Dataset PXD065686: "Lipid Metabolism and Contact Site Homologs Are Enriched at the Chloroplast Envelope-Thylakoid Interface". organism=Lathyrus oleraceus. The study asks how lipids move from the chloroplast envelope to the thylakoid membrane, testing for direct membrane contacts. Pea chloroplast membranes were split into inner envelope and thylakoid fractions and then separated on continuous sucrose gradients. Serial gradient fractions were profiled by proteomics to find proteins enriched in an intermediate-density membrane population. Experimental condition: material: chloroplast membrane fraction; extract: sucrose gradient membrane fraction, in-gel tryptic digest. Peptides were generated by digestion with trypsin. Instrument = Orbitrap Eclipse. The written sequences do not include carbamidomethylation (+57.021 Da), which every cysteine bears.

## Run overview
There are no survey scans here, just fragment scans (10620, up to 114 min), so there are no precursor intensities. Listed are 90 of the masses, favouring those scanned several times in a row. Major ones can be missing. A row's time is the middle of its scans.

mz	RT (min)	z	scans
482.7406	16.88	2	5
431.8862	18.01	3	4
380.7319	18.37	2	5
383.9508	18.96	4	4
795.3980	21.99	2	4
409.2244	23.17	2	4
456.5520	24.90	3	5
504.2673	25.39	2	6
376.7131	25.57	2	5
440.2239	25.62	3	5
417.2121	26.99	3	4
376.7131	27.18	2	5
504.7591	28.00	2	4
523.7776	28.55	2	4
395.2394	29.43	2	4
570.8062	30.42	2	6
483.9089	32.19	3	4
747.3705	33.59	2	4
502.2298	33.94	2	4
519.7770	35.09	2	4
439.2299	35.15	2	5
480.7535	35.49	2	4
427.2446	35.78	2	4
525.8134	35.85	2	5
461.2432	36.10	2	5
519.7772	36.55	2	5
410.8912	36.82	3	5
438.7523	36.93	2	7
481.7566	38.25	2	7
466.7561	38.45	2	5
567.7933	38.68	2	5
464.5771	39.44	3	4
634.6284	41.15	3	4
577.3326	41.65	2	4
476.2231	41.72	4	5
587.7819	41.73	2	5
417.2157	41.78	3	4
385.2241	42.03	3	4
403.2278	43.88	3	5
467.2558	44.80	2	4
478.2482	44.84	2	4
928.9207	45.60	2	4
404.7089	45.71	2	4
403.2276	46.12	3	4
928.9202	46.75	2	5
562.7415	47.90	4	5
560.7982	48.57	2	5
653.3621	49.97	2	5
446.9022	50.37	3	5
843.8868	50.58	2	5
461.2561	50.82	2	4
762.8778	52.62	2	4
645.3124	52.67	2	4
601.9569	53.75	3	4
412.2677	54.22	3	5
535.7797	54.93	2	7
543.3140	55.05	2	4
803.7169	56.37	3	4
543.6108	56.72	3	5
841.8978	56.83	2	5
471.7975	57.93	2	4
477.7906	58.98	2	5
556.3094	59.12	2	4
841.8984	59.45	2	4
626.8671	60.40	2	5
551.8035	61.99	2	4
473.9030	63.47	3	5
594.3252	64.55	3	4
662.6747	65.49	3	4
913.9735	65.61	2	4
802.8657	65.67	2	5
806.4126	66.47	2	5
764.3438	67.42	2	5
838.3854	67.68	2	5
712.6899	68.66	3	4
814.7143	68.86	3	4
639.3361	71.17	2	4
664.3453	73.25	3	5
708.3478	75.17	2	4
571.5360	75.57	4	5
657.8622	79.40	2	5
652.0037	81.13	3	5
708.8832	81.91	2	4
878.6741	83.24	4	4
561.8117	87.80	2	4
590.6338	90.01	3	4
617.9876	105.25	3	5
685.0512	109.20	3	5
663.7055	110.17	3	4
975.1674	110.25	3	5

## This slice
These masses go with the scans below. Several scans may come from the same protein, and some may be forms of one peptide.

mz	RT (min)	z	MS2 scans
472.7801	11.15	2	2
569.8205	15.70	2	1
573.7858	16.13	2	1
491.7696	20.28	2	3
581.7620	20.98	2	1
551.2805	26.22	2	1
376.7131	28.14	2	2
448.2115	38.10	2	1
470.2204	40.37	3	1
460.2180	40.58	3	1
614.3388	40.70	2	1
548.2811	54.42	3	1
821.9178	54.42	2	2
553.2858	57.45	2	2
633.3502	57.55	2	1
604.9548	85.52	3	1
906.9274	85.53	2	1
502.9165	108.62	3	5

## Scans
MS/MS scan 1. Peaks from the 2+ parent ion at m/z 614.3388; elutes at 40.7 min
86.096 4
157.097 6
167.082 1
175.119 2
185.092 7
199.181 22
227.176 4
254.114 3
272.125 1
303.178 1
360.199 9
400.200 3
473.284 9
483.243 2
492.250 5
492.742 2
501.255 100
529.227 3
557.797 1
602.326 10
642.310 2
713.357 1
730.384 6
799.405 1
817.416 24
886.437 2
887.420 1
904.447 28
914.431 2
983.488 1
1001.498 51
Call: LIPSSQELGGAR
Est. probability: 0.99
Next best: none
Protein: a variant or close relative of Chlorophyll a-b binding protein AB80, chloroplastic (AB80, P07371)
Identified fragments:
86.096 4 Imm-L/I
157.097 6 internal-PS-CO
167.082 1 internal-PS-H2O
175.119 2 y1
185.092 7 internal-PS
199.181 22 a2
227.176 4 b2
254.114 3 internal-PSS-H2O
272.125 1 internal-PSS
303.178 1 y3
360.199 9 y4
400.200 3 n/a
473.284 9 y5
483.243 2 n/a
492.250 5 y10-H2O 2+
492.742 2 y10-NH3 2+
501.255 100 y10 2+
529.227 3 internal-PSSQE
557.797 1 y11 2+
602.326 10 y6
642.310 2 internal-PSSQEL
713.357 1 y7-NH3
730.384 6 y7
799.405 1 y8-H2O
817.416 24 y8
886.437 2 y9-H2O
887.420 1 y9-NH3
904.447 28 y9
914.431 2 n/a
983.488 1 y10-H2O
1001.498 51 y10

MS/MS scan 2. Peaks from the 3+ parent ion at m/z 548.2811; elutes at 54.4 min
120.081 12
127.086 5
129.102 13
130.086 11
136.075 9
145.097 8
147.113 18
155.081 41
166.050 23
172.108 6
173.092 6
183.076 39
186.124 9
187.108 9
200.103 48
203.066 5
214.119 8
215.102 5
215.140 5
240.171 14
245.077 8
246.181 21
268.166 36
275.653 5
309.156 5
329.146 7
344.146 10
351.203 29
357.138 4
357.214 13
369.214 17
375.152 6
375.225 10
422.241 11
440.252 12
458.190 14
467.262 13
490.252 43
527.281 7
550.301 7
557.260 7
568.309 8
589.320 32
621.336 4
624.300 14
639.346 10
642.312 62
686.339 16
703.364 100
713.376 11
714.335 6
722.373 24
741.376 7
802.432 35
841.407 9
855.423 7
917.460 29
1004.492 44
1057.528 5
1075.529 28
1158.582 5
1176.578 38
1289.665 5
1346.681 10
Call: AQPGITASDVNVDEVK
Est. probability: 0.99
Next best: none
Protein: Rieske domain-containing protein (KIW84_025467, A0A9D5BDL3)
Identified fragments:
120.081 12 n/a
127.086 5 internal-PG-CO
129.102 13 y1-H2O
130.086 11 y1-NH3
136.075 9 n/a
145.097 8 internal-TA-CO
147.113 18 y1
155.081 41 internal-PG
166.050 23 n/a
172.108 6 a2
173.092 6 internal-TA
183.076 39 b2-NH3
186.124 9 internal-VN-CO
187.108 9 internal-DV-CO
200.103 48 b2
203.066 5 internal-SD
214.119 8 internal-VN
215.102 5 internal-DV
215.140 5 internal-IT
240.171 14 n/a
245.077 8 internal-DE
246.181 21 y2
268.166 36 internal-PGI
275.653 5 n/a
309.156 5 n/a
329.146 7 internal-DVN
344.146 10 internal-VDE
351.203 29 n/a
357.138 4 n/a
357.214 13 y3-H2O
369.214 17 internal-PGIT
375.152 6 internal-TASD
375.225 10 y3
422.241 11 n/a
440.252 12 internal-PGITA
458.190 14 internal-NVDE
467.262 13 b5
490.252 43 y4
527.281 7 internal-PGITAS
550.301 7 b6-H2O
557.260 7 n/a
568.309 8 b6
589.320 32 y5
621.336 4 b7-H2O
624.300 14 n/a
639.346 10 b7
642.312 62 n/a
686.339 16 y6-NH3
703.364 100 y6
713.376 11 n/a
714.335 6 n/a
722.373 24 y14 2+
741.376 7 n/a
802.432 35 y7
841.407 9 b9
855.423 7 n/a
917.460 29 y8
1004.492 44 y9
1057.528 5 y10-H2O
1075.529 28 y10
1158.582 5 n/a
1176.578 38 y11
1289.665 5 y12
1346.681 10 y13

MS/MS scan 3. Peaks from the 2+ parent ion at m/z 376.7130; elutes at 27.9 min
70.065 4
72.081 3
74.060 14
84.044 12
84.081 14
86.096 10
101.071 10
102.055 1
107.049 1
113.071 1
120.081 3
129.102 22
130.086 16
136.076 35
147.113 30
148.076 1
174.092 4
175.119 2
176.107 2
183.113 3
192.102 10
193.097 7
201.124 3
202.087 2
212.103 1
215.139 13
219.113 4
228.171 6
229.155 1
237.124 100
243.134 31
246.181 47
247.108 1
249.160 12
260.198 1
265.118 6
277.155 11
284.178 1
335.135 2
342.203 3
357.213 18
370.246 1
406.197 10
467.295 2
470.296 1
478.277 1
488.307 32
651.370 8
Call: unassigned

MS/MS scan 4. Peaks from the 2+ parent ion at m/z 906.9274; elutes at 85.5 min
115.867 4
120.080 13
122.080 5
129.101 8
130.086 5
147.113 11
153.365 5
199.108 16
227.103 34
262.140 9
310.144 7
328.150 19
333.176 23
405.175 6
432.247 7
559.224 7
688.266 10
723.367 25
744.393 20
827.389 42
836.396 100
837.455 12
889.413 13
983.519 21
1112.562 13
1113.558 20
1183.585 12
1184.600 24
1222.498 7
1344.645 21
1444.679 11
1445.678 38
Call: AAPETCAEFLGSFVADK
Est. probability: 0.99
Next best: none
Protein: Serine/threonine-protein kinase stn8 (KIW84_025577, A0A9D5BDA9)
Identified fragments:
115.867 4 n/a
120.080 13 Imm-F
122.080 5 n/a
129.101 8 y1-H2O
130.086 5 y1-NH3
147.113 11 y1
153.365 5 n/a
199.108 16 n/a
227.103 34 n/a
262.140 9 y2
310.144 7 n/a
328.150 19 internal-PET
333.176 23 y3
405.175 6 n/a
432.247 7 y4
559.224 7 n/a
688.266 10 n/a
723.367 25 y7
744.393 20 n/a
827.389 42 n/a
836.396 100 n/a
837.455 12 n/a
889.413 13 n/a
983.519 21 y9
1112.562 13 y10
1113.558 20 n/a
1183.585 12 n/a
1184.600 24 n/a
1222.498 7 n/a
1344.645 21 n/a
1444.679 11 y13
1445.678 38 n/a

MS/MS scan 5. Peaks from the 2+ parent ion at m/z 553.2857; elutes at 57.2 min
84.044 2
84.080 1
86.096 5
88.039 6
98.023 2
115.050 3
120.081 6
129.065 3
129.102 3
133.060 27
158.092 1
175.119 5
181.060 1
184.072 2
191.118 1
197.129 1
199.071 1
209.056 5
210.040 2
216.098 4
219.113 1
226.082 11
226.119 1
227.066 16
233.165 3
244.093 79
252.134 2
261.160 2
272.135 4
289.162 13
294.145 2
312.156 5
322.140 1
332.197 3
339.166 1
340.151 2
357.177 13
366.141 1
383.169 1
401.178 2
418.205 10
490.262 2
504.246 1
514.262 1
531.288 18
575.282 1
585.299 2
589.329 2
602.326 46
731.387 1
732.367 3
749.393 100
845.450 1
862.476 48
Call: DQIFAIENR
Est. probability: 0.99
Next best: none
Protein: Rieske domain-containing protein (KIW84_025467, A0A9D5BDL3)
Identified fragments:
84.044 2 Imm-E-H2O
84.080 1 n/a
86.096 5 Imm-L/I
88.039 6 a1
98.023 2 n/a
115.050 3 n/a
120.081 6 Imm-F
129.065 3 n/a
129.102 3 n/a
133.060 27 n/a
158.092 1 y1-NH3
175.119 5 y1
181.060 1 n/a
184.072 2 n/a
191.118 1 internal-FA-CO
197.129 1 n/a
199.071 1 n/a
209.056 5 n/a
210.040 2 n/a
216.098 4 a2
219.113 1 internal-FA
226.082 11 b2-H2O
226.119 1 n/a
227.066 16 b2-NH3
233.165 3 internal-IF-CO
244.093 79 b2
252.134 2 n/a
261.160 2 internal-IF
272.135 4 y2-NH3
289.162 13 y2
294.145 2 n/a
312.156 5 n/a
322.140 1 n/a
332.197 3 internal-IFA
339.166 1 b3-H2O
340.151 2 b3-NH3
357.177 13 b3
366.141 1 n/a
383.169 1 n/a
401.178 2 y3-NH3
418.205 10 y3
490.262 2 n/a
504.246 1 b4
514.262 1 y4-NH3
531.288 18 y4
575.282 1 b5
585.299 2 y5-NH3
589.329 2 n/a
602.326 46 y5
731.387 1 y6-H2O
732.367 3 y6-NH3
749.393 100 y6
845.450 1 y7-NH3
862.476 48 y7

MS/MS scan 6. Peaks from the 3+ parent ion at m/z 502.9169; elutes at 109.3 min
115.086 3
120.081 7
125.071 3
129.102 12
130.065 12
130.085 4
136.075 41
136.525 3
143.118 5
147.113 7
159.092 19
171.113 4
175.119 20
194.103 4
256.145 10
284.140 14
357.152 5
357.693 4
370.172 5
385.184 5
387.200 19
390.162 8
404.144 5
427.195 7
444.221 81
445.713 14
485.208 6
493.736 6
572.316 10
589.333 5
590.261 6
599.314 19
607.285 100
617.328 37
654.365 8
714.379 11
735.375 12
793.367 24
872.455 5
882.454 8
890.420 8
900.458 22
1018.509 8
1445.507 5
Call: KVASSGSPWYGPDR
Est. probability: 0.90
Next best: none
Protein: Chlorophyll a-b binding protein AB80, chloroplastic (AB80, P07371) (or a close relative)
Identified fragments:
115.086 3 n/a
120.081 7 n/a
125.071 3 n/a
129.102 12 n/a
130.065 12 n/a
130.085 4 n/a
136.075 41 Imm-Y
136.525 3 n/a
143.118 5 internal-VA-CO
147.113 7 n/a
159.092 19 Imm-W
171.113 4 internal-VA
175.119 20 y1
194.103 4 y3 2+
256.145 10 internal-PW-CO
284.140 14 internal-PW
357.152 5 n/a
357.693 4 b8 2+
370.172 5 y3-NH3
385.184 5 n/a
387.200 19 y3
390.162 8 n/a
404.144 5 n/a
427.195 7 y4-NH3
444.221 81 y4
445.713 14 y7 2+
485.208 6 n/a
493.736 6 n/a
572.316 10 n/a
589.333 5 a7
590.261 6 y5-NH3
599.314 19 b7-H2O
607.285 100 y5
617.328 37 b7
654.365 8 n/a
714.379 11 b8
735.375 12 n/a
793.367 24 y6
872.455 5 n/a
882.454 8 b9-H2O
890.420 8 y7
900.458 22 b9
1018.509 8 n/a
1445.507 5 n/a

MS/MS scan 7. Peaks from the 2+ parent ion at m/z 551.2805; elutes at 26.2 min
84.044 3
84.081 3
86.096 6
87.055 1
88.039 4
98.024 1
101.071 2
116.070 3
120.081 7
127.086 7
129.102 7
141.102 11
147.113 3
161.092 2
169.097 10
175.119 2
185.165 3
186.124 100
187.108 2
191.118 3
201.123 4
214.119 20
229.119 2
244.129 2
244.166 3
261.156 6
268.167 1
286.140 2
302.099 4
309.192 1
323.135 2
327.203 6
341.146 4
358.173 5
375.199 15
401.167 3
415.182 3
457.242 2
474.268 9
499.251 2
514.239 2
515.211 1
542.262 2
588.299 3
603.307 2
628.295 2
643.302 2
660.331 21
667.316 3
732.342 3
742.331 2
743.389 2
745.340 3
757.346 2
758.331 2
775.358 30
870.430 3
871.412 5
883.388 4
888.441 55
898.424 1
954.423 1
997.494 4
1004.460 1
Call: NVLDGEVNNK
Est. probability: 0.99
Next best: none
Protein: Serine/threonine-protein kinase stn8 (KIW84_025577, A0A9D5BDA9)
Identified fragments:
84.044 3 Imm-E-H2O
84.081 3 Imm-K-NH3
86.096 6 Imm-L/I
87.055 1 a1
88.039 4 Imm-D
98.024 1 n/a
101.071 2 n/a
116.070 3 n/a
120.081 7 n/a
127.086 7 n/a
129.102 7 y1-H2O
141.102 11 n/a
147.113 3 y1
161.092 2 n/a
169.097 10 n/a
175.119 2 n/a
185.165 3 n/a
186.124 100 a2
187.108 2 n/a
191.118 3 n/a
201.123 4 internal-LD-CO
214.119 20 b2
229.119 2 internal-LD
244.129 2 y2-NH3
244.166 3 n/a
261.156 6 y2
268.167 1 n/a
286.140 2 internal-LDG
302.099 4 internal-DGE
309.192 1 b3-H2O
323.135 2 n/a
327.203 6 b3
341.146 4 n/a
358.173 5 y3-NH3
375.199 15 y3
401.167 3 internal-DGEV
415.182 3 internal-LDGE
457.242 2 y4-NH3
474.268 9 y4
499.251 2 b5
514.239 2 n/a
515.211 1 n/a
542.262 2 n/a
588.299 3 n/a
603.307 2 y5
628.295 2 b6
643.302 2 y6-NH3
660.331 21 y6
667.316 3 n/a
732.342 3 n/a
742.331 2 n/a
743.389 2 n/a
745.340 3 n/a
757.346 2 y7-H2O
758.331 2 y7-NH3
775.358 30 y7
870.430 3 y8-H2O
871.412 5 y8-NH3
883.388 4 n/a
888.441 55 y8
898.424 1 n/a
954.423 1 n/a
997.494 4 n/a
1004.460 1 n/a

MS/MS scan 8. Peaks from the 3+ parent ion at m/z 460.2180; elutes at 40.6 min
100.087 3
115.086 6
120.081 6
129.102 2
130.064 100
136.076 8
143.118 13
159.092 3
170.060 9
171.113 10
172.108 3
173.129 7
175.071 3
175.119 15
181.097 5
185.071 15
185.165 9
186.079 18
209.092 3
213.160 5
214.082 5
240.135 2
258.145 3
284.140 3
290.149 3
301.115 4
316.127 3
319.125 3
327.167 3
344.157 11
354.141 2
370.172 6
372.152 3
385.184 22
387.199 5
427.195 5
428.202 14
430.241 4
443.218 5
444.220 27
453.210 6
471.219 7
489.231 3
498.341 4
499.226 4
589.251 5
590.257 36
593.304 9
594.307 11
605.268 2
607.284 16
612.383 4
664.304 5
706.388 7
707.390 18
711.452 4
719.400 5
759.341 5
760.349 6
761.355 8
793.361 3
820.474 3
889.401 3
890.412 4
Relative to scan 6, this peptide measures about 128.10 Da lighter. Shared peaks include that scan's y1, y3, y4, y5, y6 and y7. Moved by the same mass: that scan's b7 to 489.23 (b6 here).
Call: VASSGSPWYGPDR
Est. probability: 0.99
Next best: none
Protein: Chlorophyll a-b binding protein AB80, chloroplastic (AB80, P07371) (or a close relative)
Identified fragments:
100.087 3 n/a
115.086 6 n/a
120.081 6 n/a
129.102 2 n/a
130.064 100 n/a
136.076 8 Imm-Y
143.118 13 a2
159.092 3 Imm-W
170.060 9 n/a
171.113 10 b2
172.108 3 n/a
173.129 7 n/a
175.071 3 n/a
175.119 15 y1
181.097 5 n/a
185.071 15 n/a
185.165 9 n/a
186.079 18 n/a
209.092 3 n/a
213.160 5 n/a
214.082 5 n/a
240.135 2 b3-H2O
258.145 3 b3
284.140 3 n/a
290.149 3 y2
301.115 4 n/a
316.127 3 n/a
319.125 3 internal-SSGS
327.167 3 b4-H2O
344.157 11 n/a
354.141 2 n/a
370.172 6 y3-NH3
372.152 3 n/a
385.184 22 n/a
387.199 5 y3
427.195 5 y4-NH3
428.202 14 n/a
430.241 4 n/a
443.218 5 n/a
444.220 27 y4
453.210 6 n/a
471.219 7 b6-H2O
489.231 3 b6
498.341 4 n/a
499.226 4 n/a
589.251 5 n/a
590.257 36 y5-NH3
593.304 9 n/a
594.307 11 n/a
605.268 2 n/a
607.284 16 y5
612.383 4 n/a
664.304 5 n/a
706.388 7 n/a
707.390 18 n/a
711.452 4 n/a
719.400 5 n/a
759.341 5 n/a
760.349 6 n/a
761.355 8 n/a
793.361 3 y6
820.474 3 n/a
889.401 3 n/a
890.412 4 y7

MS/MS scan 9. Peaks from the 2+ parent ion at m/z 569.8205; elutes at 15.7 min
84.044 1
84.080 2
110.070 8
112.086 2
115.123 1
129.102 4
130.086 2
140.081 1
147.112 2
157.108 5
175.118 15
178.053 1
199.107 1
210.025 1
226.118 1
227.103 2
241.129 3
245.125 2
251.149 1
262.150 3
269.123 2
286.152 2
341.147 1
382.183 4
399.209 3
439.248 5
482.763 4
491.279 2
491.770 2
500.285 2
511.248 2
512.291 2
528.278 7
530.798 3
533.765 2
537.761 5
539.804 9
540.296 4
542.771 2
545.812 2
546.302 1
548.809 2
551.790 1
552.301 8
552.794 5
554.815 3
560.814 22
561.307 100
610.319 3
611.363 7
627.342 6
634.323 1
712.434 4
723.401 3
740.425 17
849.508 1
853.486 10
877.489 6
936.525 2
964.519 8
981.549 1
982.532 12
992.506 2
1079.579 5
Call: RELEVIHSR
Est. probability: 0.99
Next best: none
Protein: Chlorophyll a-b binding protein AB80, chloroplastic (AB80, P07371) (or a close relative)
Identified fragments:
84.044 1 Imm-E-H2O
84.080 2 n/a
110.070 8 Imm-H
112.086 2 Imm-R-NH3
115.123 1 n/a
129.102 4 n/a
130.086 2 n/a
140.081 1 n/a
147.112 2 n/a
157.108 5 y1-H2O
175.118 15 y1
178.053 1 n/a
199.107 1 n/a
210.025 1 n/a
226.118 1 n/a
227.103 2 n/a
241.129 3 n/a
245.125 2 y2-NH3
251.149 1 internal-IH
262.150 3 y2
269.123 2 b2-NH3
286.152 2 b2
341.147 1 n/a
382.183 4 y3-NH3
399.209 3 y3
439.248 5 b7 2+
482.763 4 b8 2+
491.279 2 n/a
491.770 2 y8 2+
500.285 2 a4
511.248 2 b4-NH3
512.291 2 y4
528.278 7 b4
530.798 3 n/a
533.765 2 n/a
537.761 5 n/a
539.804 9 n/a
540.296 4 n/a
542.771 2 n/a
545.812 2 n/a
546.302 1 n/a
548.809 2 n/a
551.790 1 n/a
552.301 8 n/a
552.794 5 n/a
554.815 3 n/a
560.814 22 precursor-H2O 2+
561.307 100 precursor-NH3 2+
610.319 3 b5-NH3
611.363 7 y5
627.342 6 b5
634.323 1 n/a
712.434 4 a6
723.401 3 b6-NH3
740.425 17 b6
849.508 1 n/a
853.486 10 y7
877.489 6 b7
936.525 2 a8
964.519 8 b8
981.549 1 n/a
982.532 12 y8
992.506 2 n/a
1079.579 5 n/a

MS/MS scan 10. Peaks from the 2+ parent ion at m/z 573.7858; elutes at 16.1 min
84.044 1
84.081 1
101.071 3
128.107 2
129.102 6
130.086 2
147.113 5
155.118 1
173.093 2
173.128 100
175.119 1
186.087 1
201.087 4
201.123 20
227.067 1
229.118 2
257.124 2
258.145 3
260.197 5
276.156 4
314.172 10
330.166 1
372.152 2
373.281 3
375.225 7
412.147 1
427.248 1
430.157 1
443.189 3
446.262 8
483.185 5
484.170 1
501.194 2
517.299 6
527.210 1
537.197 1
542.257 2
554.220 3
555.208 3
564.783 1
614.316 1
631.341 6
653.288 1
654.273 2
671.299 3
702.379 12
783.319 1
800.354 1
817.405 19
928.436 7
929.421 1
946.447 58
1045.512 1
Call: TVEDANAAVEK
Est. probability: 0.99
Next best: none
Protein: Small ribosomal subunit protein cS22 (KIW84_055717, A0A9D4WWD3)
Identified fragments:
84.044 1 Imm-E-H2O
84.081 1 Imm-K-NH3
101.071 3 n/a
128.107 2 n/a
129.102 6 y1-H2O
130.086 2 y1-NH3
147.113 5 y1
155.118 1 n/a
173.093 2 n/a
173.128 100 a2
175.119 1 n/a
186.087 1 internal-AN
201.087 4 n/a
201.123 20 b2
227.067 1 n/a
229.118 2 internal-VE
257.124 2 internal-ANA
258.145 3 y2-H2O
260.197 5 n/a
276.156 4 y2
314.172 10 n/a
330.166 1 b3
372.152 2 internal-DANA
373.281 3 n/a
375.225 7 y3
412.147 1 n/a
427.248 1 n/a
430.157 1 internal-EDAN
443.189 3 n/a
446.262 8 y4
483.185 5 n/a
484.170 1 n/a
501.194 2 n/a
517.299 6 y5
527.210 1 n/a
537.197 1 n/a
542.257 2 n/a
554.220 3 n/a
555.208 3 n/a
564.783 1 precursor-H2O 2+
614.316 1 y6-NH3
631.341 6 y6
653.288 1 n/a
654.273 2 n/a
671.299 3 n/a
702.379 12 y7
783.319 1 n/a
800.354 1 n/a
817.405 19 y8
928.436 7 y9-H2O
929.421 1 y9-NH3
946.447 58 y9
1045.512 1 y10

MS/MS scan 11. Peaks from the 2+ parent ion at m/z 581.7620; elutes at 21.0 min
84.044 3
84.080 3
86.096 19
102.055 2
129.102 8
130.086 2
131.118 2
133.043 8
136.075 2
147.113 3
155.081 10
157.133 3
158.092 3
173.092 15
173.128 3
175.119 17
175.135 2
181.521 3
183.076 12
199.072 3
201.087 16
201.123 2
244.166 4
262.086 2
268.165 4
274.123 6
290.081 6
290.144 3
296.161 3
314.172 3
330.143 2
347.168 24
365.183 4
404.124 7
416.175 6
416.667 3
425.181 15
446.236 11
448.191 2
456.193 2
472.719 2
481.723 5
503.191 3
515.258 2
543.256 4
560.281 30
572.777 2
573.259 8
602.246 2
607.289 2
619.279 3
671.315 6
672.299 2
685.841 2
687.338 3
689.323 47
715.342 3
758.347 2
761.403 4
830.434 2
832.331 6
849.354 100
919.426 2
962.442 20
Call: EAICENVGDR
Est. probability: 0.99
Next best: none
Protein: Ubiquitin thioesterase OTU (KIW84_012741, A0A9D5BIA3)
Identified fragments:
84.044 3 Imm-E-H2O
84.080 3 n/a
86.096 19 Imm-L/I
102.055 2 a1
129.102 8 n/a
130.086 2 n/a
131.118 2 n/a
133.043 8 Imm-C(cam)
136.075 2 n/a
147.113 3 n/a
155.081 10 n/a
157.133 3 n/a
158.092 3 y1-NH3
173.092 15 a2
173.128 3 n/a
175.119 17 y1
175.135 2 n/a
181.521 3 n/a
183.076 12 b2-H2O
199.072 3 n/a
201.087 16 b2
201.123 2 n/a
244.166 4 n/a
262.086 2 internal-CE-CO
268.165 4 n/a
274.123 6 internal-IC
290.081 6 internal-CE
290.144 3 y2
296.161 3 b3-H2O
314.172 3 b3
330.143 2 y3-NH3
347.168 24 y3
365.183 4 n/a
404.124 7 internal-CEN
416.175 6 y7-H2O 2+
416.667 3 y7-NH3 2+
425.181 15 y7 2+
446.236 11 y4
448.191 2 n/a
456.193 2 b4-H2O
472.719 2 y8-H2O 2+
481.723 5 y8 2+
503.191 3 internal-CENV
515.258 2 n/a
543.256 4 y5-NH3
560.281 30 y5
572.777 2 n/a
573.259 8 n/a
602.246 2 n/a
607.289 2 n/a
619.279 3 n/a
671.315 6 y6-H2O
672.299 2 y6-NH3
685.841 2 n/a
687.338 3 n/a
689.323 47 y6
715.342 3 n/a
758.347 2 n/a
761.403 4 n/a
830.434 2 n/a
832.331 6 y7-NH3
849.354 100 y7
919.426 2 n/a
962.442 20 y8

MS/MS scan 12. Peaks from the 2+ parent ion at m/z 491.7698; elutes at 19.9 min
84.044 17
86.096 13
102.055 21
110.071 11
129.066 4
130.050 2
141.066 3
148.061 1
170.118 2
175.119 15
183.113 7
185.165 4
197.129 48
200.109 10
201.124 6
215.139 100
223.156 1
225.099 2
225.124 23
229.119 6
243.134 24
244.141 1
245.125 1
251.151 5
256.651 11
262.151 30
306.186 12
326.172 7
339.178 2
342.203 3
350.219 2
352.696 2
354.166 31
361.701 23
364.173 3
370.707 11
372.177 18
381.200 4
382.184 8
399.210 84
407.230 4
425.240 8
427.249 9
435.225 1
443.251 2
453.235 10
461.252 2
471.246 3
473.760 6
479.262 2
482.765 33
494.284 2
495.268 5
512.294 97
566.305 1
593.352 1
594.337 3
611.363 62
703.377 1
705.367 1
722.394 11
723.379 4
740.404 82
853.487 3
Compared with scan 9, this peptide measures about 156.10 Da lighter. Recurring here: that scan's y1, y2, y3, y4, y5 and y7. Moved by the same mass: that scan's b4 to 372.18 (b3 here), b5 to 471.25 (b4 here).
Call: ELEVIHSR
Est. probability: 0.99
Next best: none
Protein: Chlorophyll a-b binding protein AB80, chloroplastic (AB80, P07371) (or a close relative)
Identified fragments:
84.044 17 Imm-E-H2O
86.096 13 Imm-L/I
102.055 21 a1
110.071 11 Imm-H
129.066 4 n/a
130.050 2 n/a
141.066 3 n/a
148.061 1 n/a
170.118 2 n/a
175.119 15 y1
183.113 7 n/a
185.165 4 n/a
197.129 48 n/a
200.109 10 n/a
201.124 6 internal-EV-CO
215.139 100 a2
223.156 1 internal-IH-CO
225.099 2 internal-HS
225.124 23 b2-H2O
229.119 6 internal-EV
243.134 24 b2
244.141 1 y2-H2O
245.125 1 y2-NH3
251.151 5 internal-IH
256.651 11 y4 2+
262.151 30 y2
306.186 12 y5 2+
326.172 7 n/a
339.178 2 n/a
342.203 3 internal-LEV
350.219 2 internal-VIH
352.696 2 n/a
354.166 31 b3-H2O
361.701 23 y6-H2O 2+
364.173 3 n/a
370.707 11 y6 2+
372.177 18 b3
381.200 4 y3-H2O
382.184 8 y3-NH3
399.210 84 y3
407.230 4 n/a
425.240 8 n/a
427.249 9 y7 2+
435.225 1 n/a
443.251 2 a4
453.235 10 b4-H2O
461.252 2 n/a
471.246 3 b4
473.760 6 n/a
479.262 2 internal-EVIH
482.765 33 precursor-H2O 2+
494.284 2 y4-H2O
495.268 5 y4-NH3
512.294 97 y4
566.305 1 n/a
593.352 1 y5-H2O
594.337 3 y5-NH3
611.363 62 y5
703.377 1 b6-H2O
705.367 1 n/a
722.394 11 y6-H2O
723.379 4 y6-NH3
740.404 82 y6
853.487 3 y7

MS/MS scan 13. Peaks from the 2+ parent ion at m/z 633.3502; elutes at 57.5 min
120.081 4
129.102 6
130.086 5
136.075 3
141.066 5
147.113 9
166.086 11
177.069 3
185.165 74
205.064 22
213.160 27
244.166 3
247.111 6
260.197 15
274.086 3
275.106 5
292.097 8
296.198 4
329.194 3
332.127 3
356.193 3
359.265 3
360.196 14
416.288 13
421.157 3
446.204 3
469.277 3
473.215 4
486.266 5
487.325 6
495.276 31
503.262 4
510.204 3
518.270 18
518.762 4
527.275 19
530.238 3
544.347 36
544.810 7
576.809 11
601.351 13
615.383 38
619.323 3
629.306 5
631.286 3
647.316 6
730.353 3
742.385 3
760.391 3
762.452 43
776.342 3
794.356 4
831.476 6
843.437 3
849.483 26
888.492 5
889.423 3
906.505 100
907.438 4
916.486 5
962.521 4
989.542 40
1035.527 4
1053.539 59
Call: LVM[+15.9949]GSFAGAGVIK
Est. probability: 0.99
Next best: none
Protein: Uncharacterized protein (KIW84_058334, A0A9D4X3P4)
Identified fragments:
120.081 4 Imm-F
129.102 6 y1-H2O
130.086 5 y1-NH3
136.075 3 n/a
141.066 5 n/a
147.113 9 y1
166.086 11 n/a
177.069 3 internal-M[+15.9949]G-CO
185.165 74 a2
205.064 22 internal-M[+15.9949]G
213.160 27 b2
244.166 3 n/a
247.111 6 internal-VM[+15.9949]
260.197 15 y2
274.086 3 internal-M[+15.9949]GS-H2O
275.106 5 n/a
292.097 8 internal-M[+15.9949]GS
296.198 4 b3-CH4SO
329.194 3 n/a
332.127 3 n/a
356.193 3 n/a
359.265 3 y3
360.196 14 b3
416.288 13 y4
421.157 3 n/a
446.204 3 n/a
469.277 3 n/a
473.215 4 n/a
486.266 5 n/a
487.325 6 y5
495.276 31 y11-CH4SO 2+
503.262 4 n/a
510.204 3 n/a
518.270 18 y11-H2O 2+
518.762 4 y11-NH3 2+
527.275 19 y11 2+
530.238 3 n/a
544.347 36 y6
544.810 7 y12-CH4SO 2+
576.809 11 y12 2+
601.351 13 precursor-CH4SO 2+
615.383 38 y7
619.323 3 n/a
629.306 5 n/a
631.286 3 n/a
647.316 6 n/a
730.353 3 n/a
742.385 3 n/a
760.391 3 n/a
762.452 43 y8
776.342 3 n/a
794.356 4 n/a
831.476 6 y9-H2O
843.437 3 b10-CH4SO
849.483 26 y9
888.492 5 y10-H2O
889.423 3 b10-H2O
906.505 100 y10
907.438 4 b10
916.486 5 n/a
962.521 4 n/a
989.542 40 y11-CH4SO
1035.527 4 y11-H2O
1053.539 59 y11

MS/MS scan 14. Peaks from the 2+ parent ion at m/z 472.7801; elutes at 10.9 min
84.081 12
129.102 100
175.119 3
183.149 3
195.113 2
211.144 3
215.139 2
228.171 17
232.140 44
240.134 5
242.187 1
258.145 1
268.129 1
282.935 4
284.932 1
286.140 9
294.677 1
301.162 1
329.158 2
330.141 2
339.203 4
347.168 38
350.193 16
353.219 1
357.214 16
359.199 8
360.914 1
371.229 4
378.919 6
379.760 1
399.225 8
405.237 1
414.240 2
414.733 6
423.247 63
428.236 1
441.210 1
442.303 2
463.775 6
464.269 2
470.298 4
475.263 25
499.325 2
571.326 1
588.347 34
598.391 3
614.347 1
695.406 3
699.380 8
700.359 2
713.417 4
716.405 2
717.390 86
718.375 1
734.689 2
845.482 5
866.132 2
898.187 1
Call: EVKLKDGR
Est. probability: 0.90
Next best: EKVLKDGR - 0.05
Protein: Monodehydroascorbate reductase (Q40977)
Identified fragments (first sequence):
84.081 12 Imm-K-NH3
129.102 100 n/a
175.119 3 y1
183.149 3 n/a
195.113 2 n/a
211.144 3 n/a
215.139 2 n/a
228.171 17 n/a
232.140 44 y2
240.134 5 n/a
242.187 1 n/a
258.145 1 n/a
268.129 1 n/a
282.935 4 n/a
284.932 1 n/a
286.140 9 n/a
294.677 1 y5 2+
301.162 1 n/a
329.158 2 y3-H2O
330.141 2 y3-NH3
339.203 4 b3-H2O
347.168 38 y3
350.193 16 n/a
353.219 1 n/a
357.214 16 b3
359.199 8 n/a
360.914 1 n/a
371.229 4 n/a
378.919 6 n/a
379.760 1 n/a
399.225 8 n/a
405.237 1 n/a
414.240 2 n/a
414.733 6 n/a
423.247 63 n/a
428.236 1 n/a
441.210 1 n/a
442.303 2 a4
463.775 6 precursor-H2O 2+
464.269 2 precursor-NH3 2+
470.298 4 b4
475.263 25 y4
499.325 2 n/a
571.326 1 y5-NH3
588.347 34 y5
598.391 3 b5
614.347 1 n/a
695.406 3 b6-H2O
699.380 8 n/a
700.359 2 n/a
713.417 4 b6
716.405 2 n/a
717.390 86 n/a
718.375 1 n/a
734.689 2 n/a
845.482 5 n/a
866.132 2 n/a
898.187 1 n/a

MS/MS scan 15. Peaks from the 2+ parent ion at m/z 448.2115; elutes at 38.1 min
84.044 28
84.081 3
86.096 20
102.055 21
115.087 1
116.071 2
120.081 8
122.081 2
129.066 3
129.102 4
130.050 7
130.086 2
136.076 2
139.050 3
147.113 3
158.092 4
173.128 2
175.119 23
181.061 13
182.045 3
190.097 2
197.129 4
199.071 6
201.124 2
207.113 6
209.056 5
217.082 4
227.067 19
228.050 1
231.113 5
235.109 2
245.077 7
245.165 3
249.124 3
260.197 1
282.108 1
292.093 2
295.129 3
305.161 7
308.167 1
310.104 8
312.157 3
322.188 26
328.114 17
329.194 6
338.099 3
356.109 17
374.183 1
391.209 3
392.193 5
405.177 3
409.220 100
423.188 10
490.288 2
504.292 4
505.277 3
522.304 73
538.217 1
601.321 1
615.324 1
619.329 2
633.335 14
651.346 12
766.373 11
Call: EDEIFSR
Est. probability: 0.75
Next best: EDEISFR - 0.20
Protein: Pyruvate, phosphate dikinase (KIW84_041071, A0A9D4X997), if the peptide is right
Identified fragments (first sequence):
84.044 28 Imm-E-H2O
84.081 3 n/a
86.096 20 Imm-L/I
102.055 21 a1
115.087 1 n/a
116.071 2 n/a
120.081 8 Imm-F
122.081 2 n/a
129.066 3 n/a
129.102 4 n/a
130.050 7 n/a
130.086 2 n/a
136.076 2 n/a
139.050 3 n/a
147.113 3 n/a
158.092 4 y1-NH3
173.128 2 n/a
175.119 23 y1
181.061 13 n/a
182.045 3 n/a
190.097 2 n/a
197.129 4 n/a
199.071 6 n/a
201.124 2 n/a
207.113 6 internal-FS-CO
209.056 5 n/a
217.082 4 a2
227.067 19 b2-H2O
228.050 1 n/a
231.113 5 n/a
235.109 2 internal-FS
245.077 7 b2
245.165 3 n/a
249.124 3 n/a
260.197 1 n/a
282.108 1 n/a
292.093 2 n/a
295.129 3 n/a
305.161 7 n/a
308.167 1 n/a
310.104 8 n/a
312.157 3 n/a
322.188 26 n/a
328.114 17 n/a
329.194 6 n/a
338.099 3 n/a
356.109 17 b3-H2O
374.183 1 n/a
391.209 3 y3-H2O
392.193 5 y3-NH3
405.177 3 n/a
409.220 100 y3
423.188 10 n/a
490.288 2 n/a
504.292 4 y4-H2O
505.277 3 y4-NH3
522.304 73 y4
538.217 1 n/a
601.321 1 n/a
615.324 1 n/a
619.329 2 n/a
633.335 14 y5-H2O
651.346 12 y5
766.373 11 y6

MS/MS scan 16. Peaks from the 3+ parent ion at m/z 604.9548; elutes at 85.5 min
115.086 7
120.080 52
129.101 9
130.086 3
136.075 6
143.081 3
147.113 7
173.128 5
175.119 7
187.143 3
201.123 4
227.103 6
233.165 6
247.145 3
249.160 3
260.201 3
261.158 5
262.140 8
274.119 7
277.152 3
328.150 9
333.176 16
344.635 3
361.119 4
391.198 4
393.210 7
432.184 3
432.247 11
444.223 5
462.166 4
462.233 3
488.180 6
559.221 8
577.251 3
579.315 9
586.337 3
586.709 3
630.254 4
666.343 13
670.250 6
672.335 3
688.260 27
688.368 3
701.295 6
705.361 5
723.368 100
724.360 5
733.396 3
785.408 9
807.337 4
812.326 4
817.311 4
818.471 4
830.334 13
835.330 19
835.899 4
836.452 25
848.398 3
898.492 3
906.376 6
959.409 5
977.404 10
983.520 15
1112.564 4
Same neutral mass as scan 4, in a different charge state and at about the same time. The peaks in common include scan 4's y1, y2, y3, y4, y7, y9 and y10.
Call: AAPETCAEFLGSFVADK
Est. probability: 0.99
Next best: none
Protein: Serine/threonine-protein kinase stn8 (KIW84_025577, A0A9D5BDA9)
Identified fragments:
115.086 7 a2
120.080 52 Imm-F
129.101 9 y1-H2O
130.086 3 y1-NH3
136.075 6 n/a
143.081 3 b2
147.113 7 y1
173.128 5 n/a
175.119 7 n/a
187.143 3 n/a
201.123 4 n/a
227.103 6 internal-PE
233.165 6 internal-FL-CO
247.145 3 internal-FV
249.160 3 n/a
260.201 3 n/a
261.158 5 internal-FL
262.140 8 y2
274.119 7 n/a
277.152 3 n/a
328.150 9 internal-PET
333.176 16 y3
344.635 3 n/a
361.119 4 internal-CAE
391.198 4 internal-GSFV
393.210 7 n/a
432.184 3 n/a
432.247 11 y4
444.223 5 n/a
462.166 4 internal-ETCA
462.233 3 n/a
488.180 6 internal-PETC
559.221 8 internal-PETCA
577.251 3 n/a
579.315 9 y5
586.337 3 n/a
586.709 3 n/a
630.254 4 b6
666.343 13 y6
670.250 6 n/a
672.335 3 n/a
688.260 27 internal-PETCAE
688.368 3 n/a
701.295 6 b7
705.361 5 y7-H2O
723.368 100 y7
724.360 5 n/a
733.396 3 n/a
785.408 9 n/a
807.337 4 n/a
812.326 4 b8-H2O
817.311 4 n/a
818.471 4 n/a
830.334 13 b8
835.330 19 n/a
835.899 4 y15 2+
836.452 25 y8
848.398 3 n/a
898.492 3 n/a
906.376 6 n/a
959.409 5 n/a
977.404 10 b9
983.520 15 y9
1112.564 4 y10

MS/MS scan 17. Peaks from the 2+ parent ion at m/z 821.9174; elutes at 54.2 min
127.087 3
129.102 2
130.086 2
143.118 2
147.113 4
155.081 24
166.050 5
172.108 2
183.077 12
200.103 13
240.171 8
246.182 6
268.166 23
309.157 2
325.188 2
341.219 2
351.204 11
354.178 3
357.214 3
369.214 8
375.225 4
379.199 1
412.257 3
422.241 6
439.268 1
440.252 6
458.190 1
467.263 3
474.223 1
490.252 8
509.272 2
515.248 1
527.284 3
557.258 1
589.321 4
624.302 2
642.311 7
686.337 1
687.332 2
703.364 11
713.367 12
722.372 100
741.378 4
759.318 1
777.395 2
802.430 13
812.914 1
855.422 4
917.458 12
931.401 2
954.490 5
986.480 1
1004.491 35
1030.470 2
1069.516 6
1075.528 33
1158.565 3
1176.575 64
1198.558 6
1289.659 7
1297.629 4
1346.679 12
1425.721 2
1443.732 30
Same neutral mass as scan 2, in a different charge state and at about the same time. The peaks in common include that scan's y7, y8, y9, y10, y11, y12, y13 and y14 2+.
Call: AQPGITASDVNVDEVK
Est. probability: 0.99
Next best: none
Protein: Rieske domain-containing protein (KIW84_025467, A0A9D5BDL3)
Identified fragments:
127.087 3 internal-PG-CO
129.102 2 y1-H2O
130.086 2 y1-NH3
143.118 2 n/a
147.113 4 y1
155.081 24 internal-PG
166.050 5 n/a
172.108 2 a2
183.077 12 b2-NH3
200.103 13 b2
240.171 8 n/a
246.182 6 y2
268.166 23 internal-PGI
309.157 2 n/a
325.188 2 n/a
341.219 2 n/a
351.204 11 n/a
354.178 3 b4
357.214 3 y3-H2O
369.214 8 internal-PGIT
375.225 4 y3
379.199 1 n/a
412.257 3 n/a
422.241 6 n/a
439.268 1 a5
440.252 6 internal-PGITA
458.190 1 internal-NVDE
467.263 3 b5
474.223 1 n/a
490.252 8 y4
509.272 2 n/a
515.248 1 n/a
527.284 3 internal-PGITAS
557.258 1 n/a
589.321 4 y5
624.302 2 n/a
642.311 7 n/a
686.337 1 y6-NH3
687.332 2 n/a
703.364 11 y6
713.367 12 y14-H2O 2+
722.372 100 y14 2+
741.378 4 n/a
759.318 1 n/a
777.395 2 y15-H2O 2+
802.430 13 y7
812.914 1 precursor-H2O 2+
855.422 4 n/a
917.458 12 y8
931.401 2 n/a
954.490 5 n/a
986.480 1 y9-H2O
1004.491 35 y9
1030.470 2 n/a
1069.516 6 n/a
1075.528 33 y10
1158.565 3 y11-H2O
1176.575 64 y11
1198.558 6 n/a
1289.659 7 y12
1297.629 4 n/a
1346.679 12 y13
1425.721 2 y14-H2O
1443.732 30 y14

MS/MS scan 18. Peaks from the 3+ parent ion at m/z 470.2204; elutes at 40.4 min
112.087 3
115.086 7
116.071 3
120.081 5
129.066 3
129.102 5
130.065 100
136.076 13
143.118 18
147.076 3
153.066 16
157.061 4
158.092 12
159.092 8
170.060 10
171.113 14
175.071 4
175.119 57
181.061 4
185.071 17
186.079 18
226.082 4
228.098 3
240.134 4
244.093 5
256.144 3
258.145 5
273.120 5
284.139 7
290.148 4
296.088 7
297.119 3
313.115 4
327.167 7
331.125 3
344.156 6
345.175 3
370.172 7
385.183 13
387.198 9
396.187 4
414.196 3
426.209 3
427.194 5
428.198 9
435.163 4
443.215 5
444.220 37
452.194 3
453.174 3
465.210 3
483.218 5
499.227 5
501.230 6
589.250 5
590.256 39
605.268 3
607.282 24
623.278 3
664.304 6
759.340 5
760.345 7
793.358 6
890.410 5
Call: VASSSSPWYGPDR
Est. probability: 0.99
Next best: none
Protein: a variant or close relative of Chlorophyll a-b binding protein AB80, chloroplastic (AB80, P07371)
Identified fragments:
112.087 3 Imm-R-NH3
115.086 7 n/a
116.071 3 n/a
120.081 5 n/a
129.066 3 n/a
129.102 5 n/a
130.065 100 n/a
136.076 13 Imm-Y
143.118 18 a2
147.076 3 internal-SS-CO
153.066 16 n/a
157.061 4 internal-SS-H2O
158.092 12 y1-NH3
159.092 8 Imm-W
170.060 10 n/a
171.113 14 b2
175.071 4 internal-SS
175.119 57 y1
181.061 4 n/a
185.071 17 n/a
186.079 18 n/a
226.082 4 n/a
228.098 3 n/a
240.134 4 b3-H2O
244.093 5 n/a
256.144 3 internal-PW-CO
258.145 5 b3
273.120 5 y2-NH3
284.139 7 internal-PW
290.148 4 y2
296.088 7 n/a
297.119 3 n/a
313.115 4 n/a
327.167 7 b4-H2O
331.125 3 n/a
344.156 6 n/a
345.175 3 b4
370.172 7 y3-NH3
385.183 13 n/a
387.198 9 y3
396.187 4 n/a
414.196 3 b5-H2O
426.209 3 y4-H2O
427.194 5 y4-NH3
428.198 9 n/a
435.163 4 n/a
443.215 5 n/a
444.220 37 y4
452.194 3 n/a
453.174 3 n/a
465.210 3 n/a
483.218 5 n/a
499.227 5 n/a
501.230 6 b6-H2O
589.250 5 n/a
590.256 39 y5-NH3
605.268 3 n/a
607.282 24 y5
623.278 3 n/a
664.304 6 n/a
759.340 5 n/a
760.345 7 n/a
793.358 6 y6
890.410 5 y7

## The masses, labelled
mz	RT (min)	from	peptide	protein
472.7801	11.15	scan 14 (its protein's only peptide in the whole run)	EVKLKDGR	Monodehydroascorbate reductase (Q40977) (rests on one peptide)
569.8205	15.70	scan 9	RELEVIHSR	AB80 (or a close relative)
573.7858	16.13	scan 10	TVEDANAAVEK	Small ribosomal subunit protein cS22 (A0A9D4WWD3)
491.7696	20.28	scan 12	ELEVIHSR	AB80 (or a close relative)
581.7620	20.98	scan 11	EAICENVGDR	Ubiquitin thioesterase OTU (A0A9D5BIA3)
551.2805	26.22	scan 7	NVLDGEVNNK	Serine/threonine-protein kinase stn8 (A0A9D5BDA9)
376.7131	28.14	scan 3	no label	-
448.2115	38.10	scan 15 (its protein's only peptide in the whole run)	EDEIFSR (uncertain)	Pyruvate, phosphate dikinase (A0A9D4X997), if the peptide is right (rests on one peptide)
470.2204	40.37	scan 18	VASSSSPWYGPDR	a variant or close relative of AB80
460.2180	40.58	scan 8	VASSGSPWYGPDR	AB80 (or a close relative)
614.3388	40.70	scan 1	LIPSSQELGGAR	a variant or close relative of AB80
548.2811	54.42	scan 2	AQPGITASDVNVDEVK	Rieske domain-containing protein (A0A9D5BDL3)
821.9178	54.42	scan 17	AQPGITASDVNVDEVK	Rieske domain-containing protein (A0A9D5BDL3)
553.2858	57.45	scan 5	DQIFAIENR	Rieske domain-containing protein (A0A9D5BDL3)
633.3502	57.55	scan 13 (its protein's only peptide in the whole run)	LVM[+15.9949]GSFAGAGVIK	Uncharacterized protein (A0A9D4X3P4) (rests on one peptide)
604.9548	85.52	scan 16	AAPETCAEFLGSFVADK	Serine/threonine-protein kinase stn8 (A0A9D5BDA9)
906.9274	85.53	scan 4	AAPETCAEFLGSFVADK	Serine/threonine-protein kinase stn8 (A0A9D5BDA9)
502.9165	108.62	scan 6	KVASSGSPWYGPDR	AB80 (or a close relative)

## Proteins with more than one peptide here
- Scans 1, 6, 8, 9, 12 and 18: 6 peptides of Chlorophyll a-b binding protein AB80, chloroplastic (AB80, P07371) or of its close relatives.
- Scans 2, 5 and 17: 2 peptides of Rieske domain-containing protein (KIW84_025467, A0A9D5BDL3). These scans cover residues 103-111 and 203-218 of its 278 residues.
- Scans 4, 7 and 16: 2 peptides of Serine/threonine-protein kinase stn8 (KIW84_025577, A0A9D5BDA9). These scans cover residues 199-208 and 253-269 of its 537 residues.